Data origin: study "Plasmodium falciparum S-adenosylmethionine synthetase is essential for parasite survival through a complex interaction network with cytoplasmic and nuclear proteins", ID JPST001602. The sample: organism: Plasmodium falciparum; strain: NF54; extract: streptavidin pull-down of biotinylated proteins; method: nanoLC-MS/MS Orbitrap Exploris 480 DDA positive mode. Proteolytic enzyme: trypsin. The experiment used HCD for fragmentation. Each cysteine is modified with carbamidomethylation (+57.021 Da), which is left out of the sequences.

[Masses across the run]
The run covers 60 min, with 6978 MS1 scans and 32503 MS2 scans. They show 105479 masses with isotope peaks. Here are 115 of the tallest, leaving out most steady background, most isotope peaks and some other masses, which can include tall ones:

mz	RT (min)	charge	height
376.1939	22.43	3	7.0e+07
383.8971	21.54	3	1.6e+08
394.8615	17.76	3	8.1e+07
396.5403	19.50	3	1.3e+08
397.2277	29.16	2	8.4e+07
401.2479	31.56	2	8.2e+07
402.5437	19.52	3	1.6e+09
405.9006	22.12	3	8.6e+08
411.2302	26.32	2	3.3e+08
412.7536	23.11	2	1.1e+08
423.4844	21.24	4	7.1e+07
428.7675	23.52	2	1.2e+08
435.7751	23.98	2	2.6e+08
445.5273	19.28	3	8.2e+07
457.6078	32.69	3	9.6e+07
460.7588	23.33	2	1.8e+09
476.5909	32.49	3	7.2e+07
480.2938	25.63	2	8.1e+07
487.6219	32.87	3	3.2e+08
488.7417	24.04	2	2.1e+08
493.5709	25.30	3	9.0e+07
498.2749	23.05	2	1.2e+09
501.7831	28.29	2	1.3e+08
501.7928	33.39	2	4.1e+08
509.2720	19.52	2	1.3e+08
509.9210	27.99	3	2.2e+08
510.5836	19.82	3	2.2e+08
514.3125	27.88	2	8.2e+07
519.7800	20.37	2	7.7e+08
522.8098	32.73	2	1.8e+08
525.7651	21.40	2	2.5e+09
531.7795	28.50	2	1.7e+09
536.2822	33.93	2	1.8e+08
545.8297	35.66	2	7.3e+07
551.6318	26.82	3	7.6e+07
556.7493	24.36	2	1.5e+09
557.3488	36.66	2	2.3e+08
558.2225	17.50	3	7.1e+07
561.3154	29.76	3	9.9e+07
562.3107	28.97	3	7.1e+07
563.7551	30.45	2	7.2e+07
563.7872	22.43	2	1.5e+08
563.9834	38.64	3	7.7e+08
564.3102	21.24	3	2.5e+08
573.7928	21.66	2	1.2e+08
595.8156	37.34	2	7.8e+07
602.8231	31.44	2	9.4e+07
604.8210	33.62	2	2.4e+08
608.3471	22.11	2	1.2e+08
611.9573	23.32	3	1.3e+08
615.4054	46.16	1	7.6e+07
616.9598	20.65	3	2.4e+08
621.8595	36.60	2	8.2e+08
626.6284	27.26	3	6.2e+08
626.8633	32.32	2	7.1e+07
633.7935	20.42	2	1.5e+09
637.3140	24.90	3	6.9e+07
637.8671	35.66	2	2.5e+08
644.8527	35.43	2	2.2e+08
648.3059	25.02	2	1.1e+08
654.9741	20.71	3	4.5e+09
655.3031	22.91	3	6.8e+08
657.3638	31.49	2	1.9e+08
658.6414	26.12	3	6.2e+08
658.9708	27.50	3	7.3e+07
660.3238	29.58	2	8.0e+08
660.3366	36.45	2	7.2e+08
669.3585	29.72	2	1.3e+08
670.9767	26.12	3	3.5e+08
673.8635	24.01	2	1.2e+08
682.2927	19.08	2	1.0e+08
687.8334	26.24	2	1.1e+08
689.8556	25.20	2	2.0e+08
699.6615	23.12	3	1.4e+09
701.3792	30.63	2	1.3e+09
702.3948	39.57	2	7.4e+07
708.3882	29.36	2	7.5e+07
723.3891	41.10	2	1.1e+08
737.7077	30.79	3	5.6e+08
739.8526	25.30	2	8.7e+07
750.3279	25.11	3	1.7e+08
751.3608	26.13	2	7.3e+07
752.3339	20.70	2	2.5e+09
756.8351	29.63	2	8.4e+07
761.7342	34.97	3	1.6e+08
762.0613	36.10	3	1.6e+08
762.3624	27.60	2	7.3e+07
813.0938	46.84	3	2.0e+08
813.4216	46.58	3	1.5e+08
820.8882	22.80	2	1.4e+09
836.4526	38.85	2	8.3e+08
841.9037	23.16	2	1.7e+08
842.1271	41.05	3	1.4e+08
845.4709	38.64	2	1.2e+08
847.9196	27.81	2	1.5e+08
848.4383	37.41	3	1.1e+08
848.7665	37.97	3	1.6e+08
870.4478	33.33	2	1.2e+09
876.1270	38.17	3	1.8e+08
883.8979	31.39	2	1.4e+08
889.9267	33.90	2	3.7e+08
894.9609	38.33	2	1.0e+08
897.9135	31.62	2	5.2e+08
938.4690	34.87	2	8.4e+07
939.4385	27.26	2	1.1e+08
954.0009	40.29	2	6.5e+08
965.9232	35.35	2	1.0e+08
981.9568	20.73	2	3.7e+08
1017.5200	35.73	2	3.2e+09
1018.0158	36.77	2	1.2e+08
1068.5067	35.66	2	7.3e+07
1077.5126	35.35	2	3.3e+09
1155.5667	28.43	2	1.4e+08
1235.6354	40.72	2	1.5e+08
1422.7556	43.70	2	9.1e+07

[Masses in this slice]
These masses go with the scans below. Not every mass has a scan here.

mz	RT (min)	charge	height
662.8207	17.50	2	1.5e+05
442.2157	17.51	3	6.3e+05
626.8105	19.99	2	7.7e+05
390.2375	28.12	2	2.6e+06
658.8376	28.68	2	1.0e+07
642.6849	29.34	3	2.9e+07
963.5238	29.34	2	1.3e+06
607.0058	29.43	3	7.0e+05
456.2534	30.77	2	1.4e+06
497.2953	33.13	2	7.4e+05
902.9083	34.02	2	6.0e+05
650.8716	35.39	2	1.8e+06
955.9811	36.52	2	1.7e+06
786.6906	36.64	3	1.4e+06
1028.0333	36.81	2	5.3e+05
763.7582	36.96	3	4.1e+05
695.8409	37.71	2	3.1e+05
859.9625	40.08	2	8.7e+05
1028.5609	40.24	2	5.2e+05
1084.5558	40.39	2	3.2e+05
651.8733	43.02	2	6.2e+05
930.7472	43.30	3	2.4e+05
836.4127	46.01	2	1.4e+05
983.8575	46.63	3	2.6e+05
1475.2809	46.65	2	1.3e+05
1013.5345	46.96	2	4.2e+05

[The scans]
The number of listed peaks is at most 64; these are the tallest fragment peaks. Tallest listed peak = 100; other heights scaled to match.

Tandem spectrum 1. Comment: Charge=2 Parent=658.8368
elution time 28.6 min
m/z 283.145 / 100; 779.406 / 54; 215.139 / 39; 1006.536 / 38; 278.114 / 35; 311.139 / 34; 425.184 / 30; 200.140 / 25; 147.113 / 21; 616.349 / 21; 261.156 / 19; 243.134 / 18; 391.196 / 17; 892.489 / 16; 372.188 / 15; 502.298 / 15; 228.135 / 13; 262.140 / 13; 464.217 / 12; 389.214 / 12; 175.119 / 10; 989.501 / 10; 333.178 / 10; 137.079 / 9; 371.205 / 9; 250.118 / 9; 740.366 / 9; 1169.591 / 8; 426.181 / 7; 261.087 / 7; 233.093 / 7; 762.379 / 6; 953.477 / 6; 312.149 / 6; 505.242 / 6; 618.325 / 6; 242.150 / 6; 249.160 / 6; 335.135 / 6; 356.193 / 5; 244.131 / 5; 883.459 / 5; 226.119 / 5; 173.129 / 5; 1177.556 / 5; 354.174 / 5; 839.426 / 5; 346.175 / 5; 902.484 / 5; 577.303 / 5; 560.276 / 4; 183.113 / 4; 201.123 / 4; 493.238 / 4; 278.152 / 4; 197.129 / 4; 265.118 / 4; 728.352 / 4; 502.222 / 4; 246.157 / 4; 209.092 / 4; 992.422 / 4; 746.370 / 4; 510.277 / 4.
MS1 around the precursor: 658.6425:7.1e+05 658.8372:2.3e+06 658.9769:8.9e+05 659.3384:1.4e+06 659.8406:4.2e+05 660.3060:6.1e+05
Ranked matches: {"FYNIYNLQNK": "near certain"}
Peak assignments:
y1 147.113
int NI-CO 200.140
int NI 228.135
int LQ 242.150
y2-NH3 244.131
int YN-CO 250.118
y2 261.156
int YN 278.114
a2 283.145
b2 311.139
int NLQ 356.193
y3-H2O 371.205
y3-NH3 372.188
y3 389.214
int YNI 391.196
b3 425.184
y4 502.298
int NIYN 505.242
y5 616.349
y6-NH3 762.379
y6 779.406
y7 892.489
y8-NH3 989.501
y8 1006.536
y9 1169.591
Probable second peptide in the scan: LEYNYNSHNVYIMADK (3+), giving b2 243.134, y2 262.140, y3 333.178, y4 464.217, y5 577.303, y6 740.366, y8 953.477

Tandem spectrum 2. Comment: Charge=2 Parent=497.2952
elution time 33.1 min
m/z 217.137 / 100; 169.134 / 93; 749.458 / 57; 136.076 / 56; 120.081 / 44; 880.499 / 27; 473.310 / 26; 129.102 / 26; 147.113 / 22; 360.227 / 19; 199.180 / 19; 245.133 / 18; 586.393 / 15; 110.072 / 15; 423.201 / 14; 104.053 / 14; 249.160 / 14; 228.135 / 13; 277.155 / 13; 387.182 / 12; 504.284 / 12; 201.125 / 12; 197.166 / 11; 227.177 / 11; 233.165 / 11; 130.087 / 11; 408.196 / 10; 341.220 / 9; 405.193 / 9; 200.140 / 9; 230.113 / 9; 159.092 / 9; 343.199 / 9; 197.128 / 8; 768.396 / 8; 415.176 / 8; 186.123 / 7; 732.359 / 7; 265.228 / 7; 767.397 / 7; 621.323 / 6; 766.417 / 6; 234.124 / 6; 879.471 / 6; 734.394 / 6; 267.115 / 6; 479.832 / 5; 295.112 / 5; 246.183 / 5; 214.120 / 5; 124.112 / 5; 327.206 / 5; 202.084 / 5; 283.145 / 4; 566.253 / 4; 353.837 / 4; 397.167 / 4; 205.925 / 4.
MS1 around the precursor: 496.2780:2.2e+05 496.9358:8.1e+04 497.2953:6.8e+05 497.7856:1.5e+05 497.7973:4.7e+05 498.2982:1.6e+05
Ranked matches: {"IMYLLNVK": "near certain"}
Peak assignments:
Imm-M 104.053
y1-H2O 129.102
y1-NH3 130.087
Imm-Y 136.076
y1 147.113
int NV-CO 186.123
int LL-CO 199.180
int LN-CO 200.140
int NV 214.120
a2 217.137
int LL 227.177
int LN 228.135
b2 245.133
y2 246.183
int YL-CO 249.160
int MY-CO 267.115
int YL 277.155
int MY 295.112
int LNV 327.206
int LLN 341.220
y3-NH3 343.199
y3 360.227
b3 408.196
y4 473.310
int YLLN 504.284
y5 586.393
y6 749.458
y7 880.499

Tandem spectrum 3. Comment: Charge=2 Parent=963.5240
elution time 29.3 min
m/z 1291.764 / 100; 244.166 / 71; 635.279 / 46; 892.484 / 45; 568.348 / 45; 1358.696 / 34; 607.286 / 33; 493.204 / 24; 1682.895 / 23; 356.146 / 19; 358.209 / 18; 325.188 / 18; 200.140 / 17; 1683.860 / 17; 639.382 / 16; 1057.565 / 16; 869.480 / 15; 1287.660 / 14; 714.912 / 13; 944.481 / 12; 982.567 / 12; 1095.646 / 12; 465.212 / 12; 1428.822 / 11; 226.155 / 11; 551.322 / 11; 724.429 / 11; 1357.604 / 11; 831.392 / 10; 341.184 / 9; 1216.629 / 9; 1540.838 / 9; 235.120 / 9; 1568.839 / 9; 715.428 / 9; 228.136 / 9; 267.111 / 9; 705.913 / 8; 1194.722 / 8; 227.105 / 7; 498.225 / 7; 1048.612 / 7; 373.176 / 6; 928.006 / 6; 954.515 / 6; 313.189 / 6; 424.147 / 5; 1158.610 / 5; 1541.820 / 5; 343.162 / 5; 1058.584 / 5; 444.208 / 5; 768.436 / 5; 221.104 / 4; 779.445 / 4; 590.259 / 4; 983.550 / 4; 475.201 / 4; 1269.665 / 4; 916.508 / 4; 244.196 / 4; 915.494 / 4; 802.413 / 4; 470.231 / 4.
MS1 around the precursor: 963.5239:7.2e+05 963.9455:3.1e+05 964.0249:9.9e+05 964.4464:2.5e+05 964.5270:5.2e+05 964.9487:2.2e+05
Ranked matches: {"AAPEEHPVLLTEAPLNPK": "near certain"}
Peak assignments:
int LN-CO 200.140
y2-H2O 226.155
int PE 227.105
int LN 228.136
int HP 235.120
y2 244.166
int EH 267.111
int PLN 325.188
y3-NH3 341.184
int PEE 356.146
y3 358.209
int PEEH 493.204
b5 498.225
y5-NH3 551.322
y5 568.348
int PEEHP 590.259
a6 607.286
b6 635.279
y6 639.382
y13-H2O++ 705.913
y13++ 714.912
y7 768.436
y14++ 779.445
b8 831.392
y8 869.480
y16++ 892.484
y17++ 928.006
b9 944.481
p-H2O++ 954.515
y9 982.567
b10 1057.565
y10 1095.646
b11 1158.610
y11 1194.722
b12-H2O 1269.665
b12 1287.660
y12 1291.764
b13 1358.696
y13 1428.822
y14-NH3 1540.838
b15 1568.839
b16 1682.895

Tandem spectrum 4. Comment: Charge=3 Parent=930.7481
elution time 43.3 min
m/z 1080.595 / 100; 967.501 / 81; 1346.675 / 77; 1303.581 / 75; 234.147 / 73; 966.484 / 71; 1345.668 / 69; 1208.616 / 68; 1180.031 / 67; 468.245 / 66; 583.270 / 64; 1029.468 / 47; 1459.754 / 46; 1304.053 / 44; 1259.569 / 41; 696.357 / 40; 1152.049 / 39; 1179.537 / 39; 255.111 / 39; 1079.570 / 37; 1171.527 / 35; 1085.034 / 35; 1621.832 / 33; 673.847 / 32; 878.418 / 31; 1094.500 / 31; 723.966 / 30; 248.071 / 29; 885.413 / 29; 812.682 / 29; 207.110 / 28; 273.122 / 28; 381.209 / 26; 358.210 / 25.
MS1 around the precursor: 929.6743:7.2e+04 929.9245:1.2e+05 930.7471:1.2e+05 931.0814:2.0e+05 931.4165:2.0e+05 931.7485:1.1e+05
Ranked matches: {"NASCGNEECFYLHELGNVIDSFSK": "near certain"}
Peak assignments:
y2 234.147
int SC 248.071
b3-H2O 255.111
b3 273.122
y3 381.209
y4 468.245
y5 583.270
y6 696.357
y9 966.484
y17++ 1029.468
y10 1079.570
y20++ 1179.537
y20++ iso1 1180.031
y11 1208.616
y21++ 1259.569
y12 1345.668
y12 iso1 1346.675
y14 1621.832

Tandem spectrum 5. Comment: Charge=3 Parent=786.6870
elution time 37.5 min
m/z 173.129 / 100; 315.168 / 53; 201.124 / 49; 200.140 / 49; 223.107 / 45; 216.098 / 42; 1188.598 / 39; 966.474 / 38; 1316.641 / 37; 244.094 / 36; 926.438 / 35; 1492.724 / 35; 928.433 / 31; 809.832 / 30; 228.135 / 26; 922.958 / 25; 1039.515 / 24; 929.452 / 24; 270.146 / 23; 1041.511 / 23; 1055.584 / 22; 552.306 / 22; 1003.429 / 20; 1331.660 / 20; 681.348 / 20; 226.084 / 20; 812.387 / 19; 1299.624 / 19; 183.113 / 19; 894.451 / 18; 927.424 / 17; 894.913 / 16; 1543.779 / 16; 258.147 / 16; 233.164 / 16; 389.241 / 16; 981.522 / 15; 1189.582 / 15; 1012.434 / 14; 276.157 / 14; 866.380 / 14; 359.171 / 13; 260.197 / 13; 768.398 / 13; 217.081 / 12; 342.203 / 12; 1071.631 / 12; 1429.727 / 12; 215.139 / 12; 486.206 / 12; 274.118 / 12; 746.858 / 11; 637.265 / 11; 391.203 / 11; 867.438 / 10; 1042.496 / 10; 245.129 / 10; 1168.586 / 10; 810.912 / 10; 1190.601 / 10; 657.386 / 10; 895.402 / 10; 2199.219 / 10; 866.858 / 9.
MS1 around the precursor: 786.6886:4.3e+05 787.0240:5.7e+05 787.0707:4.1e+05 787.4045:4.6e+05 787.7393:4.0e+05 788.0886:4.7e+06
Ranked matches: {"NEMDDKFFYELNMEYIEK": "very likely"}
Peak assignments:
a2 216.098
b2-H2O 226.084
b2 244.094
y2-H2O 258.147
y2 276.157
y3 389.241
y4 552.306
y5 681.348
y6 812.387
y7 926.438
y8 1039.515

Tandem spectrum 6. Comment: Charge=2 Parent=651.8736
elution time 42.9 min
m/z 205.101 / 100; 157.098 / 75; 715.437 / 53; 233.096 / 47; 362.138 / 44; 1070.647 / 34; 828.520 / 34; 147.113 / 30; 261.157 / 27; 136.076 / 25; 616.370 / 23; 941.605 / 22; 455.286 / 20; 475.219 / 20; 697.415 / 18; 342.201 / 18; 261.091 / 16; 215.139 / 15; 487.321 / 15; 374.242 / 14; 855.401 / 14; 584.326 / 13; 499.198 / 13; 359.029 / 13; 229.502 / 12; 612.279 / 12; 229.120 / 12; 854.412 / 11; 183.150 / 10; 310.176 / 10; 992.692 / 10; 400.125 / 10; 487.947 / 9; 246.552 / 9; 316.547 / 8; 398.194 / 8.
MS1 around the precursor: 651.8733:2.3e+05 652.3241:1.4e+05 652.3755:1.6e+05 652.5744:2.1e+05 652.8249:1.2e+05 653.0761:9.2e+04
Ranked matches: {"TMELIVELLNK": "near certain"}
Peak assignments:
y1 147.113
a2 205.101
int VE 229.120
b2 233.096
int ME 261.091
y2 261.157
int IVE 342.201
b3 362.138
y3 374.242
int ELIV 455.286
b4 475.219
y4 487.321
y5 616.370
y6 715.437
y7 828.520
y8 941.605
y9 1070.647

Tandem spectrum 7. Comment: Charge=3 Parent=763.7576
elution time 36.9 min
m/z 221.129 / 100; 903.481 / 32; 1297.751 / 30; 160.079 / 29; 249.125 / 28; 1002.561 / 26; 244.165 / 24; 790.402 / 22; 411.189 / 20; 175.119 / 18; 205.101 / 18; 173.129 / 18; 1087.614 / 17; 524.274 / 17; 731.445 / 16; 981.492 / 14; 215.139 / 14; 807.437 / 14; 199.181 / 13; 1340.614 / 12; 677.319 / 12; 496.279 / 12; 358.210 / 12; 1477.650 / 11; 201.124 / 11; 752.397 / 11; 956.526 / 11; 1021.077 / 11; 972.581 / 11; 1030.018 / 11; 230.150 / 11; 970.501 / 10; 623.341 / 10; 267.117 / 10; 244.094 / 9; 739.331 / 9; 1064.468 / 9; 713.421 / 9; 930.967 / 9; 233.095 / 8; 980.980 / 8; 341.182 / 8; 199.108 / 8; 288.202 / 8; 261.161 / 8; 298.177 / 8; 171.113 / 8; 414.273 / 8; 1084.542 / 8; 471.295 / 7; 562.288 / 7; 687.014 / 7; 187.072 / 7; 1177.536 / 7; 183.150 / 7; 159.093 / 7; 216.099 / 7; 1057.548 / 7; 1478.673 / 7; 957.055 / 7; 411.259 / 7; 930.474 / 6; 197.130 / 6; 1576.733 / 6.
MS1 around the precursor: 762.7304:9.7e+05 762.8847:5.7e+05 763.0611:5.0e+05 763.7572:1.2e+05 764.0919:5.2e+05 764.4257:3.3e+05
Ranked matches: {"TFEGNLTTKPIN(+0.98)GAIFILNPK": "very likely"}
Peak assignments:
a2 221.129
int N(+0.98)GA 244.094
y2 244.165
b2 249.125
y3-NH3 341.182
y3 358.210
y4 471.295
y13++ 713.421
y6 731.445
y9 972.581
y19++ 1021.077
y10 1087.614
y12 1297.751

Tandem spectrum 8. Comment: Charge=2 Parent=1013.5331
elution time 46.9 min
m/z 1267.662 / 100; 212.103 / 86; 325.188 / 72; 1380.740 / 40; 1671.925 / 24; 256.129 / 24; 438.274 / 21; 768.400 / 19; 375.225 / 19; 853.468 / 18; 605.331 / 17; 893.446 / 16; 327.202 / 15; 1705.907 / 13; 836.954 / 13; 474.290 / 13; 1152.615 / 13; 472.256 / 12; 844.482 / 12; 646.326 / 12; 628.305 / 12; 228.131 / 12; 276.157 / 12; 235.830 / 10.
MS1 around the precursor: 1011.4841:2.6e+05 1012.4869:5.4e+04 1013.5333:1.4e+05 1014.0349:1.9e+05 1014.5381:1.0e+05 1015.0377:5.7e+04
Ranked matches: {"SSFPNLLN(+0.98)GTLLYMVVEK": "very likely"}
Peak assignments:
int PN 212.103
y2 276.157
int PNL 325.188
y3 375.225
int PNLL 438.274
int FPNL 472.256
y4 474.290
y5 605.331
b6-H2O 628.305
b6 646.326
y6 768.400
y10 1152.615
y11 1267.662
y12 1380.740

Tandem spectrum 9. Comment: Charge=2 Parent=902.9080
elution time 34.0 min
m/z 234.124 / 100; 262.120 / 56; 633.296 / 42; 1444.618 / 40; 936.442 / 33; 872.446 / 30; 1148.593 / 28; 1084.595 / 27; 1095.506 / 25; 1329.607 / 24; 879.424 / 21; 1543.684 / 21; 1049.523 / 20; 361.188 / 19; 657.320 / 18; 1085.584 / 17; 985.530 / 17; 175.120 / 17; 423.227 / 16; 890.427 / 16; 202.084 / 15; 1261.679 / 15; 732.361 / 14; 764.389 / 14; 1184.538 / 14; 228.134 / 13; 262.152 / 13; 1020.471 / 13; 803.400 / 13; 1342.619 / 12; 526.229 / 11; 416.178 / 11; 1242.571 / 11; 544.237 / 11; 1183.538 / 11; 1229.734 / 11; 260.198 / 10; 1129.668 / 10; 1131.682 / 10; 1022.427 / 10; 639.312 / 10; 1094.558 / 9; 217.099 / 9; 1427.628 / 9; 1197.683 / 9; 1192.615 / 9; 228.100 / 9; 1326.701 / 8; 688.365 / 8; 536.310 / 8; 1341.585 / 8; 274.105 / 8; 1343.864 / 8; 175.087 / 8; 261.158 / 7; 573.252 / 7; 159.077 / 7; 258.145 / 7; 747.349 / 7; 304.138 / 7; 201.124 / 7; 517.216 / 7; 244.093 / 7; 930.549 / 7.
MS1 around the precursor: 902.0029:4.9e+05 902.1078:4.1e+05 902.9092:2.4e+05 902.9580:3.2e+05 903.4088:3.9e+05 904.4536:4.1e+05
Ranked matches: {"NFVDSFSEDNNIFEK": "near certain"}
Peak assignments:
a2 234.124
y2-H2O 258.145
b2 262.120
b3 361.188
y3 423.227
y4 536.310
y6 764.389
y7 879.424
y9 1095.506
y10 1242.571
y11 1329.607
y12 1444.618
y13 1543.684
Probable second peptide in the scan: TGDAAQIVIGAGINMAM(+15.99)R (2+), giving b2 159.077, y1 175.120, b3 274.105, b5 416.178, b6 544.237, b7 657.320, y9 936.442, y10 1049.523, y11 1148.593, y12 1261.679

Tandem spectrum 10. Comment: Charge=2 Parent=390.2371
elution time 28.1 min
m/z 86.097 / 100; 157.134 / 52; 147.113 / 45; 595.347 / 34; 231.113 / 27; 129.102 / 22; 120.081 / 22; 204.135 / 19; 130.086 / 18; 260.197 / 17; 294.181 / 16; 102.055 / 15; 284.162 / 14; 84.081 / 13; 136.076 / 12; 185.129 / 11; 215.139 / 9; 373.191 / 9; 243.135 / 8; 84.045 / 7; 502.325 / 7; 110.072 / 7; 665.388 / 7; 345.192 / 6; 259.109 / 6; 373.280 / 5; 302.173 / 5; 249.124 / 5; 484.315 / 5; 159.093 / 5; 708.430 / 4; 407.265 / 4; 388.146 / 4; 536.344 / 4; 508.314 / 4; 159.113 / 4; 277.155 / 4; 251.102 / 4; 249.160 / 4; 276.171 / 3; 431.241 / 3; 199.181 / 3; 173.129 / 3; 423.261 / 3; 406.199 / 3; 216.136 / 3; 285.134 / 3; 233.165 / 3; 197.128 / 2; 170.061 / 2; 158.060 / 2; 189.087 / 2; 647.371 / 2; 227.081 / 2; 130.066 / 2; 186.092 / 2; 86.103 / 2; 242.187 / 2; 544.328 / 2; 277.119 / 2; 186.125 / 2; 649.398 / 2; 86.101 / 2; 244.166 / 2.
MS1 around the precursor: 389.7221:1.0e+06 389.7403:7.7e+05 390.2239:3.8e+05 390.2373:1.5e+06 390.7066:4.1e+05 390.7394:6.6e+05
Ranked matches: {"ALSTLFK": "near certain"}
Peak assignments:
Imm-K-NH3 84.081
Imm-L/I 86.097
Imm-F 120.081
y1-H2O 129.102
y1-NH3 130.086
y1 147.113
a2 157.134
b2 185.129
int ST 189.087
int TL-H2O 197.128
int TL 215.139
a3 244.166
y2-H2O 276.171
y2-NH3 277.155
int LST-H2O 284.162
y2 294.181
int LST 302.173
y3 407.265
y4 508.314
y5 595.347
y6 708.430

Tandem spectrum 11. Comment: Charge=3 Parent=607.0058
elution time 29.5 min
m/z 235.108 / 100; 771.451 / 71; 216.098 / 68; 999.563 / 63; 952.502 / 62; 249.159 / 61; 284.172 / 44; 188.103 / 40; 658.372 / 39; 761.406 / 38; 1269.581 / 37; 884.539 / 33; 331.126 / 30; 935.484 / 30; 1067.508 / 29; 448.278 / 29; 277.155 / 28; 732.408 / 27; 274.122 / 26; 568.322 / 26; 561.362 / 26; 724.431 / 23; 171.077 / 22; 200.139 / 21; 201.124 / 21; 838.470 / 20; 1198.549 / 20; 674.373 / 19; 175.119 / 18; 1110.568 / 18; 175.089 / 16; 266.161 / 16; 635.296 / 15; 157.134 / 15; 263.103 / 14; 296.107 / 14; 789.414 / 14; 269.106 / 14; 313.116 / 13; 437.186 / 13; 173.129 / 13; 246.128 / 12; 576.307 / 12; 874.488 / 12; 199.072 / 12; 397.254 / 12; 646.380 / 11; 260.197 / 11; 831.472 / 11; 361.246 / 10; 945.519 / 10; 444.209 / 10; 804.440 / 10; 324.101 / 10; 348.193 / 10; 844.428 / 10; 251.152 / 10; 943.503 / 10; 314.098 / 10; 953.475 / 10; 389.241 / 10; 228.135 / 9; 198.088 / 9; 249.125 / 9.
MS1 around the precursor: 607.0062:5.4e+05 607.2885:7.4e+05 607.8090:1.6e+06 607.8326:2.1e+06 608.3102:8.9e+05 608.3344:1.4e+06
Ranked matches: {"KQQLYAVNLN(+0.98)GSIIEK": "likely"}
Peak assignments:
y3 389.241
y6 646.380
b6 732.408
y7 761.406
b7 831.472
y8 874.488
b8 945.519

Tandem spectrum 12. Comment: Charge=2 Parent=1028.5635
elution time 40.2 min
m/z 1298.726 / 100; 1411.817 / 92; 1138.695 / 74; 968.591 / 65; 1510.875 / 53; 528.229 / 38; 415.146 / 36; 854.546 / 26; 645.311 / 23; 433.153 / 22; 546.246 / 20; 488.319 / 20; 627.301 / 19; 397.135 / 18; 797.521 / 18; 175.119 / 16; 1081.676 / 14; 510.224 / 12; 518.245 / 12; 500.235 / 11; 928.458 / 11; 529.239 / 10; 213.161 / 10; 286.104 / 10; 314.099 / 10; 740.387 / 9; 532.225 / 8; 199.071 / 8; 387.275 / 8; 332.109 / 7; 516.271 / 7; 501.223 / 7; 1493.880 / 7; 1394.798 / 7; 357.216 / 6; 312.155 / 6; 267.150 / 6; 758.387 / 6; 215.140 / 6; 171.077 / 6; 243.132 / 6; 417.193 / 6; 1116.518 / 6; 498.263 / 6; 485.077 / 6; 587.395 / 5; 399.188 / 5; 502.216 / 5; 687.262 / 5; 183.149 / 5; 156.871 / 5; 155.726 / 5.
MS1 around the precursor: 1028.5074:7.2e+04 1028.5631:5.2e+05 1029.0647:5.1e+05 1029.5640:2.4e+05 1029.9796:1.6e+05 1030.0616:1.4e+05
Ranked matches: {"ESDTIVLCGINGPIVTVIR": "near certain"}
Peak assignments:
y1 175.119
b2-H2O 199.071
int IV 213.161
int TI 215.140
b3-H2O 314.099
b3 332.109
y3 387.275
b4-H2O 415.146
b4 433.153
y4 488.319
a5 518.245
b5-H2O 528.229
b5 546.246
y5 587.395
b6-H2O 627.301
b6 645.311
b7-H2O 740.387
b7 758.387
y7 797.521
y8 854.546
y9 968.591
y10 1081.676
y11 1138.695
y12 1298.726
y13-NH3 1394.798
y13 1411.817
y14 1510.875

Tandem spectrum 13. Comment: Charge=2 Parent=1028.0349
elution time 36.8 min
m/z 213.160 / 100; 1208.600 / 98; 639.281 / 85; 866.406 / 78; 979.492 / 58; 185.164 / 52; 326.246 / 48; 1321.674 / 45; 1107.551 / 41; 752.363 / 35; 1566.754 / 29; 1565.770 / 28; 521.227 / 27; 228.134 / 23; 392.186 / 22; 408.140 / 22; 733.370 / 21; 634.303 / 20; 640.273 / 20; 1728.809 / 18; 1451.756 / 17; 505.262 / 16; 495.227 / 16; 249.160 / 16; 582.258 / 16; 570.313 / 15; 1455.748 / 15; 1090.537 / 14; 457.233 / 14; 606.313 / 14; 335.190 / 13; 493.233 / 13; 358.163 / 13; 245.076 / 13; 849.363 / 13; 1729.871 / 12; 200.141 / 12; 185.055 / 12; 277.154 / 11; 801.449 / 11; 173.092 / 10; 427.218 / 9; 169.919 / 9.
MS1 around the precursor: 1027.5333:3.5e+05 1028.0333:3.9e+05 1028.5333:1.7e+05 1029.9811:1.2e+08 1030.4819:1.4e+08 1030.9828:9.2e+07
Ranked matches: {"VLLYDEITQINIGSCSTK with an M+1 precursor": "near certain"}
Peak assignments:
a2 185.164
int IN-CO 200.141
b2 213.160
int IN 228.134
int DE 245.076
int LY-CO 249.160
int LY 277.154
b3 326.246
y3 335.190
int DEI 358.163
int LYD 392.186
int YDE 408.140
y4 495.227
int LYDE 521.227
y5 582.258
y6 639.281
b6 733.370
y7 752.363
y8 866.406
y9 979.492
y10-NH3 1090.537
y10 1107.551
y11 1208.600
y12 1321.674
y14 1565.770
y15 1728.809

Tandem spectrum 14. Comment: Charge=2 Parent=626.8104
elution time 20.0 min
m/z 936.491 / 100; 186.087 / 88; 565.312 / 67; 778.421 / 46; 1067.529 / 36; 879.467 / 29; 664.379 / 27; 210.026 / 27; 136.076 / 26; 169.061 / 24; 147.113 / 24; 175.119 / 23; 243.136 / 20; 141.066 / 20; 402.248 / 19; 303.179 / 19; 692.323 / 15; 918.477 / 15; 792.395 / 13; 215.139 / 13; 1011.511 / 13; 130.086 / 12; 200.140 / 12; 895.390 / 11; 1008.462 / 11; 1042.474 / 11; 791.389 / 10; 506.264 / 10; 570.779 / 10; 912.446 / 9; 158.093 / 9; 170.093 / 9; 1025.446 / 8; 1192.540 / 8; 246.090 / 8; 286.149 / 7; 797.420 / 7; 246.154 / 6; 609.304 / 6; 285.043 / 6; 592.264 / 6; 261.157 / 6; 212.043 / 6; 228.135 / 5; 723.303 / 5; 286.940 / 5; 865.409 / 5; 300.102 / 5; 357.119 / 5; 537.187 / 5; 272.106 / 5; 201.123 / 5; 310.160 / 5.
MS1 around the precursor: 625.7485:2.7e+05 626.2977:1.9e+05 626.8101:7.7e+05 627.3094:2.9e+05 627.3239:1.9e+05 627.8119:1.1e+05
Ranked matches: {"ANMGTNVYVQR": "near certain"}
Peak assignments:
Imm-Y 136.076
a2 158.093
b2-NH3 169.061
y1 175.119
b2 186.087
int VQ-CO 200.140
int VQ 228.135
int NM 246.090
y2-NH3 286.149
b3-NH3 300.102
y2 303.179
b4-NH3 357.119
y3 402.248
y4 565.312
y5 664.379
y6 778.421
y7 879.467
y8-H2O 918.477
y8 936.491
y9 1067.529

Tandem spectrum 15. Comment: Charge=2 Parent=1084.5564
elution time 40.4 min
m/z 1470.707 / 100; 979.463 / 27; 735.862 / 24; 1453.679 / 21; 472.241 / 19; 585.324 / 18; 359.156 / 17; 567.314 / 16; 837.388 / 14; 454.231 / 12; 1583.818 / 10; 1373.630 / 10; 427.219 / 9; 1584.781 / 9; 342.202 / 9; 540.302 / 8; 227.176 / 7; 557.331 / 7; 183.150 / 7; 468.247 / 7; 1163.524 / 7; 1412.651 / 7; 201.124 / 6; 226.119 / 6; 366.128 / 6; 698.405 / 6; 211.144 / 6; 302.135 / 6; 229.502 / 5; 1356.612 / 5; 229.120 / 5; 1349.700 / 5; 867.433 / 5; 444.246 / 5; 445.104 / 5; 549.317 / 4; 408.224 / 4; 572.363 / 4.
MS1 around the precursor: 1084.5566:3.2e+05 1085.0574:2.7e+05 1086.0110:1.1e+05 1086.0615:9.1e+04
Ranked matches: {"GSVDILLPPIYYNSNNNFK": "very likely"}
Peak assignments:
int LP-CO 183.150
int DI-CO 201.124
int LP 211.144
b3-H2O 226.119
int IL 227.176
int DI 229.120
int SVD 302.135
int DIL 342.202
b4 359.156
y3 408.224
a5 444.246
b5-H2O 454.231
b5 472.241
a6 557.331
b6-H2O 567.314
b6 585.324
b7 698.405
y12++ 735.862
y7 837.388
y9 1163.524
y11-NH3 1356.612
y11 1373.630
y12-NH3 1453.679
y12 1470.707

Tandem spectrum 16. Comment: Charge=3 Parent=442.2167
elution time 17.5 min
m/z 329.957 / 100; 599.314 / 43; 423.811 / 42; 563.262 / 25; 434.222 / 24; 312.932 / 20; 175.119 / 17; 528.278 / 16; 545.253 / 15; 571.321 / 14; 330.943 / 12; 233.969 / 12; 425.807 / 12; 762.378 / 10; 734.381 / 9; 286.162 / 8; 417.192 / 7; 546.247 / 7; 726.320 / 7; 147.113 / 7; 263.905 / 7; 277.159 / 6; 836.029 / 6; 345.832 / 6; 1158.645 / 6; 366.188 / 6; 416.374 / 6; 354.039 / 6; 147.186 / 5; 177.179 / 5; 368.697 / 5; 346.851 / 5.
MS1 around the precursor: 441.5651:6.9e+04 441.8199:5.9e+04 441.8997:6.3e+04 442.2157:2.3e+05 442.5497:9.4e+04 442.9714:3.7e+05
Ranked matches: {"LREEAYEQMR": "near certain"}
Peak assignments:
y1 175.119
y3-NH3 417.192
y3 434.222
b4 528.278
y4-H2O 545.253
y4 563.262
a5 571.321
b5 599.314
y5 726.320
a6 734.381
b6 762.378

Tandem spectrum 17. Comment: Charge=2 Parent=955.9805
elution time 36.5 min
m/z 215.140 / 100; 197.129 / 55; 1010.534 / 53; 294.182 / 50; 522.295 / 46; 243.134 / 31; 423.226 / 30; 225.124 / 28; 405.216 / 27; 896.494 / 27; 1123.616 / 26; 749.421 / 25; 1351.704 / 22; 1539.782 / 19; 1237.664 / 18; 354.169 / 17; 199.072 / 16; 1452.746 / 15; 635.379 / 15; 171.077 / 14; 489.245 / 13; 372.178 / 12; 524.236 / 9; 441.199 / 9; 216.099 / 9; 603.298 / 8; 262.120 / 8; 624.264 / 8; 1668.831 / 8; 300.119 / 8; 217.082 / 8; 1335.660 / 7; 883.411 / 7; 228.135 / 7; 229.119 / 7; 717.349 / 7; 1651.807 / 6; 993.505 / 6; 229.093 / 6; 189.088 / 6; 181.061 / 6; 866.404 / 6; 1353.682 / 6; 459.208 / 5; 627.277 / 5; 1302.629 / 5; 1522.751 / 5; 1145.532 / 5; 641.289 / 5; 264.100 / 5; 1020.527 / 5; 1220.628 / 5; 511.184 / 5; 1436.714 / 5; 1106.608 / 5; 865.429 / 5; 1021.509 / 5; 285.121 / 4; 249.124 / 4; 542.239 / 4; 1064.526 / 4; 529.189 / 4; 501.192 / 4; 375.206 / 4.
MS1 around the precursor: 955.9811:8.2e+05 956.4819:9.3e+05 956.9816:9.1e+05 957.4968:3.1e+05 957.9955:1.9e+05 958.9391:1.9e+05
Ranked matches: {"EIESTNNLNFNIVEFK": "near certain"}
Peak assignments:
int ST-H2O 171.077
int ST 189.088
int ES-H2O 199.072
a2 215.140
int TN 216.099
int ES 217.082
b2-H2O 225.124
int NL 228.135
int NN 229.093
int VE 229.119
b2 243.134
int NF 262.120
y2 294.182
b3-H2O 354.169
b3 372.178
int LNF 375.206
y3-H2O 405.216
y3 423.226
b4-H2O 441.199
b4 459.208
int NLNF 489.245
y4 522.295
y5 635.379
y6 749.421
b8-H2O 883.411
y7 896.494
y8-NH3 993.505
y8 1010.534
y9 1123.616
y10-NH3 1220.628
y10 1237.664
y11 1351.704
y12 1452.746
y13-NH3 1522.751
y13 1539.782
y14-NH3 1651.807
y14 1668.831

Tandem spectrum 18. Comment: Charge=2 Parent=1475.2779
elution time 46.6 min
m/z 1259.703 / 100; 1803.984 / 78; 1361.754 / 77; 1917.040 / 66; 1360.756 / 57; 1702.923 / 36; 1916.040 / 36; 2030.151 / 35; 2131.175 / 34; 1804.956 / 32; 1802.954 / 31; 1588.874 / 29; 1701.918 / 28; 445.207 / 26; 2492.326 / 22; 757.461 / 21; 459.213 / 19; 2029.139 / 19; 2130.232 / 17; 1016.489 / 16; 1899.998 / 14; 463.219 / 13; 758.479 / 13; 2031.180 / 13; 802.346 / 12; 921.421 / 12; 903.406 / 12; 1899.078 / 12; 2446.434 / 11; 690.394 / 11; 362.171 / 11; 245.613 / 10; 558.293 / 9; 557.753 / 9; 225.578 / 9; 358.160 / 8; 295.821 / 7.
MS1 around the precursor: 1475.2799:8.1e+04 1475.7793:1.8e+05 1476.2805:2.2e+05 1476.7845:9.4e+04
Ranked matches: {"DIETPTYTILTNNITPEYINLELLR": "very likely"}
Peak assignments:
b3 358.160
int PTY 362.171
b4 459.213
int TPTY 463.219
y6 757.461
b7-H2O 802.346
b8-H2O 903.406
b8 921.421
b9-H2O 1016.489
y10 1259.703
y11 1360.756
y11 iso1 1361.754
y14 1701.918
y14 iso1 1702.923
y15 1802.954
y16 1916.040
y16 iso1 1917.040
y17 2029.139
y17 iso1 2030.151

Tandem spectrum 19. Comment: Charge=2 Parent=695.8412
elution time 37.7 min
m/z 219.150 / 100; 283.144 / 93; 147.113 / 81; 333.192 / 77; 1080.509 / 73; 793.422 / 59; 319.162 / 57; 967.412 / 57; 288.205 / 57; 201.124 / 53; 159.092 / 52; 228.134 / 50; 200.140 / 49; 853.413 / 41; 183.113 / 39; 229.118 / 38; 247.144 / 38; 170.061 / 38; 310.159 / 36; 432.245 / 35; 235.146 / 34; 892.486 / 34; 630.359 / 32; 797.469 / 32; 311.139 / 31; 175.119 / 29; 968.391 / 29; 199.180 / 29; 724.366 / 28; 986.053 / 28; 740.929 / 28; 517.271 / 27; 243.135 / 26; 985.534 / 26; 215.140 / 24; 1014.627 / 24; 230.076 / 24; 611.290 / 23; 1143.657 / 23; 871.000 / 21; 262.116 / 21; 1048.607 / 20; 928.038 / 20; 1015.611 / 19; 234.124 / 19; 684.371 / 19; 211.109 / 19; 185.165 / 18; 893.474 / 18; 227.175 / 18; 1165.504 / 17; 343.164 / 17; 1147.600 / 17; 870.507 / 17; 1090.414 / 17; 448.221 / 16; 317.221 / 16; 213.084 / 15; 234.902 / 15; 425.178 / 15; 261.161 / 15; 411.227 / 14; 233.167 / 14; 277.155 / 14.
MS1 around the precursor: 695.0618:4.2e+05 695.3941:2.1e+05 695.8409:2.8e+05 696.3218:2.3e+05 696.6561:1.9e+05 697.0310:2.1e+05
Ranked matches: {"YFNIELYDWK": "near certain"}
Peak assignments:
y1 147.113
Imm-W 159.092
a2 283.144
b2 311.139
y2 333.192
b3 425.178
y3 448.221
y4 611.290
y5 724.366
y6 853.413

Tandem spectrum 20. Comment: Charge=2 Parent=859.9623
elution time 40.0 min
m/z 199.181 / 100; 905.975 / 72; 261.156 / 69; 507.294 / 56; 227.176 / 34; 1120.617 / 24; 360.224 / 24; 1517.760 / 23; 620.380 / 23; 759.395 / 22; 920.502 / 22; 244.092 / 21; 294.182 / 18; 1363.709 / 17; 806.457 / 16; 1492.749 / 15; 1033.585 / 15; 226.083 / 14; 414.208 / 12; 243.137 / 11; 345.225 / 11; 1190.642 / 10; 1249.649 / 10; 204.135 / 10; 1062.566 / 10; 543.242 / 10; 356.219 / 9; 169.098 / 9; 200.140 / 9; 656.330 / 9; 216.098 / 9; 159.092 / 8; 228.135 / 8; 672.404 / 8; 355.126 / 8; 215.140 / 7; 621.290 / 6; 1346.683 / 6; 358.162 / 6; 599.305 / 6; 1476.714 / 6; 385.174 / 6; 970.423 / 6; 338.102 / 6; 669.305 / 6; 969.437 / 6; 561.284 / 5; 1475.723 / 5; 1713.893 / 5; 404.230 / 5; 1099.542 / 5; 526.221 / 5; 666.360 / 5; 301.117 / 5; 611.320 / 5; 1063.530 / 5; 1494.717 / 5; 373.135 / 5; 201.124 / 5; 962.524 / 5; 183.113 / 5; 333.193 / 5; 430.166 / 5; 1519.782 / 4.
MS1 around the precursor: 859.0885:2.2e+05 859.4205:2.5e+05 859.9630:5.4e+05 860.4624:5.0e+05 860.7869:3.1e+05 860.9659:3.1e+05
Ranked matches: {"LIENESLNWIFVGGK": "near certain"}
Peak assignments:
Imm-W 159.092
int SL-H2O 183.113
a2 199.181
int LN-CO 200.140
int SL 201.124
y2 204.135
int EN-CO 216.098
int EN-H2O 226.083
b2 227.176
int LN 228.135
int EN 244.092
y3 261.156
int ENE-H2O 355.126
b3 356.219
y4 360.224
int ENE 373.135
y5 507.294
int NWIF 561.284
b5 599.305
y6 620.380
b6-NH3 669.305
y7 806.457
y8 920.502
y9 1033.585
b9 1099.542
y10 1120.617
y11 1249.649
y12-NH3 1346.683
y12 1363.709
y13-NH3 1475.723
y13-NH3 iso1 1476.714
y13 1492.749
Probable second peptide in the scan: IEDANLIPPVPDDKFQDLVDAVR (3+), giving b2 243.137, y3 345.225, b3 358.162, b5 543.242, b6 656.330, y6 672.404, y9 1062.566, y13 1517.760, y15 1713.893

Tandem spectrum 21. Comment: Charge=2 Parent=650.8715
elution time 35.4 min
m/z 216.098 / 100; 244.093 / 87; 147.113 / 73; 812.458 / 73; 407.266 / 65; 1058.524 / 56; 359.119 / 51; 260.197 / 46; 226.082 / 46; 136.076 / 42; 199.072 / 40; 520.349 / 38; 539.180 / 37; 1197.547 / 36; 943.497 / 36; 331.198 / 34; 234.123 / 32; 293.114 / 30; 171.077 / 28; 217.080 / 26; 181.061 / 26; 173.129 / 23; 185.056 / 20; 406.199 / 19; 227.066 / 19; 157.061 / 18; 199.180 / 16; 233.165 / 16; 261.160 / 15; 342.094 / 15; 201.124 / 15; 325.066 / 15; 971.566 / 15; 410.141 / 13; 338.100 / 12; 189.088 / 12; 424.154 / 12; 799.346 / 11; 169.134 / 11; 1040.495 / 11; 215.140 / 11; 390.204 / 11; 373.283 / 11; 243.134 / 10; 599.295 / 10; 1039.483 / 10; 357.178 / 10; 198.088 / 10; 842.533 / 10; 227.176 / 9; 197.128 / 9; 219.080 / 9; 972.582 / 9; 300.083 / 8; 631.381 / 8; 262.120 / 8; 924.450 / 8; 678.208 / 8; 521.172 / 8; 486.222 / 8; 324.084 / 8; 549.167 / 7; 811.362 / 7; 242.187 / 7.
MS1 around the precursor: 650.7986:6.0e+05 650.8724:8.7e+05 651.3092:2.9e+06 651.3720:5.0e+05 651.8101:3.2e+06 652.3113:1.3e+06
Ranked matches: {"TDIENEIILLK": "near certain"}
Peak assignments:
y1 147.113
a2 189.088
b2-H2O 199.072
b2 217.080
y2-H2O 242.187
y2 260.197
y3 373.283
y7 842.533
y8 971.566
Probable second peptide in the scan: NEDMYEIFLK (2+), giving b2 244.093, b3 359.119, y3 407.266, y4 520.349, y6 812.458, y7 943.497, y8 1058.524

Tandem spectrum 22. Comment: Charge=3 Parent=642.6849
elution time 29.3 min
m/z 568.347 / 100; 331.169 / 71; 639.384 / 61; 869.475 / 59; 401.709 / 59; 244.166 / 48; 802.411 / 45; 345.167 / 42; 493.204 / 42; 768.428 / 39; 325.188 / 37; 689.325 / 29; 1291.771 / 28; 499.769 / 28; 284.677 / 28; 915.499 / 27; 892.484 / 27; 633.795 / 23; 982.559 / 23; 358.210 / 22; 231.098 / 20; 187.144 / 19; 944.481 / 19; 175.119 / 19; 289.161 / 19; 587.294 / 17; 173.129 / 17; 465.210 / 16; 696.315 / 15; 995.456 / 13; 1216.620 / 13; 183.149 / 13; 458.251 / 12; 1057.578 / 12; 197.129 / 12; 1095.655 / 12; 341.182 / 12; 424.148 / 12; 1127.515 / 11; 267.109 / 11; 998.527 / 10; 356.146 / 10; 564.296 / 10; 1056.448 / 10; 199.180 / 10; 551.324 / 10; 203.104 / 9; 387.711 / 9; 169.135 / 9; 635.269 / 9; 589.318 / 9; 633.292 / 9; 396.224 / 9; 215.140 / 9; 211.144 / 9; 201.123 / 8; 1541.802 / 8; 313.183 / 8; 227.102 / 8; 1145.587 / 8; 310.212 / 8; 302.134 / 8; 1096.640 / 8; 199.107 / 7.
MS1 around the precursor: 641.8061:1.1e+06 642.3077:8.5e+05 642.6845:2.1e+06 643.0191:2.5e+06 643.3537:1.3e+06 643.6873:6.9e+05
Same neutral mass as scan 3, in a different charge state and at about the same time. Shared peaks include scan 3's y3, y5, y6, y7, y8, y9, y12 and y16++.
Ranked matches: {"AAPEEHPVLLTEAPLNPK": "near certain"}
Peak assignments:
y2 244.166
y5++ 284.677
int TEA 302.134
int PVL 310.212
int PLN 325.188
y3-NH3 341.182
int PEE 356.146
y3 358.210
int APLN 396.224
int PEEH 493.204
y5-NH3 551.324
y5 568.347
y6 639.384
int PEEHPV 689.325
y7 768.428
y8 869.475
y16++ 892.484
b9 944.481
y9 982.559
b10 1057.578
y12 1291.771

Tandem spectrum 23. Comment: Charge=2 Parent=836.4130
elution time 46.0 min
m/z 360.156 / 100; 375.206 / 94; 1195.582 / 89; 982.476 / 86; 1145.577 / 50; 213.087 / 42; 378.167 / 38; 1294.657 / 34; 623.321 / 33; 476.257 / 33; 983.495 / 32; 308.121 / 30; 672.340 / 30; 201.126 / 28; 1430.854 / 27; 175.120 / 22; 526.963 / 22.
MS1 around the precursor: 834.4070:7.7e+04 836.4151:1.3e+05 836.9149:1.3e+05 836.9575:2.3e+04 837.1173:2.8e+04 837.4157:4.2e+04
Ranked matches: {"ETFVNVIDMFTPMK": "very likely"}
Peak assignments:
b2-H2O 213.087
b3-H2O 360.156
y3 375.206
b3 378.167
y4 476.257
y5 623.321
b6-H2O 672.340
y8 982.476
y10 1195.582
y11 1294.657

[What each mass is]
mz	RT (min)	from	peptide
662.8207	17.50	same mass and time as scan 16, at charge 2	LREEAYEQMR
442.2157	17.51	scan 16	LREEAYEQMR
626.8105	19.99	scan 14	ANMGTNVYVQR
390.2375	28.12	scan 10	ALSTLFK
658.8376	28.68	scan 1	FYNIYNLQNK
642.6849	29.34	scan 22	AAPEEHPVLLTEAPLNPK
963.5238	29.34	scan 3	AAPEEHPVLLTEAPLNPK
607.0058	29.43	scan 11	KQQLYAVNLN(+0.98)GSIIEK (uncertain)
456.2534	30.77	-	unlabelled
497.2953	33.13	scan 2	IMYLLNVK
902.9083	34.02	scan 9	NFVDSFSEDNNIFEK
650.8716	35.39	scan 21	TDIENEIILLK
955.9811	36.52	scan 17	EIESTNNLNFNIVEFK
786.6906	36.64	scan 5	NEMDDKFFYELNMEYIEK
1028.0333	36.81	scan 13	VLLYDEITQINIGSCSTK with an M+1 precursor
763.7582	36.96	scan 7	TFEGNLTTKPIN(+0.98)GAIFILNPK
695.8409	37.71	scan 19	YFNIELYDWK
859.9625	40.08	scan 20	LIENESLNWIFVGGK
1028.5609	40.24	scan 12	ESDTIVLCGINGPIVTVIR
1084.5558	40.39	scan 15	GSVDILLPPIYYNSNNNFK
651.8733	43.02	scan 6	TMELIVELLNK
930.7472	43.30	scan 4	NASCGNEECFYLHELGNVIDSFSK
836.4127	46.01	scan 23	ETFVNVIDMFTPMK
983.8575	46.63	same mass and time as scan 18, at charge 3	DIETPTYTILTNNITPEYINLELLR
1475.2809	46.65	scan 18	DIETPTYTILTNNITPEYINLELLR
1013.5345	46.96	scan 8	SSFPNLLN(+0.98)GTLLYMVVEK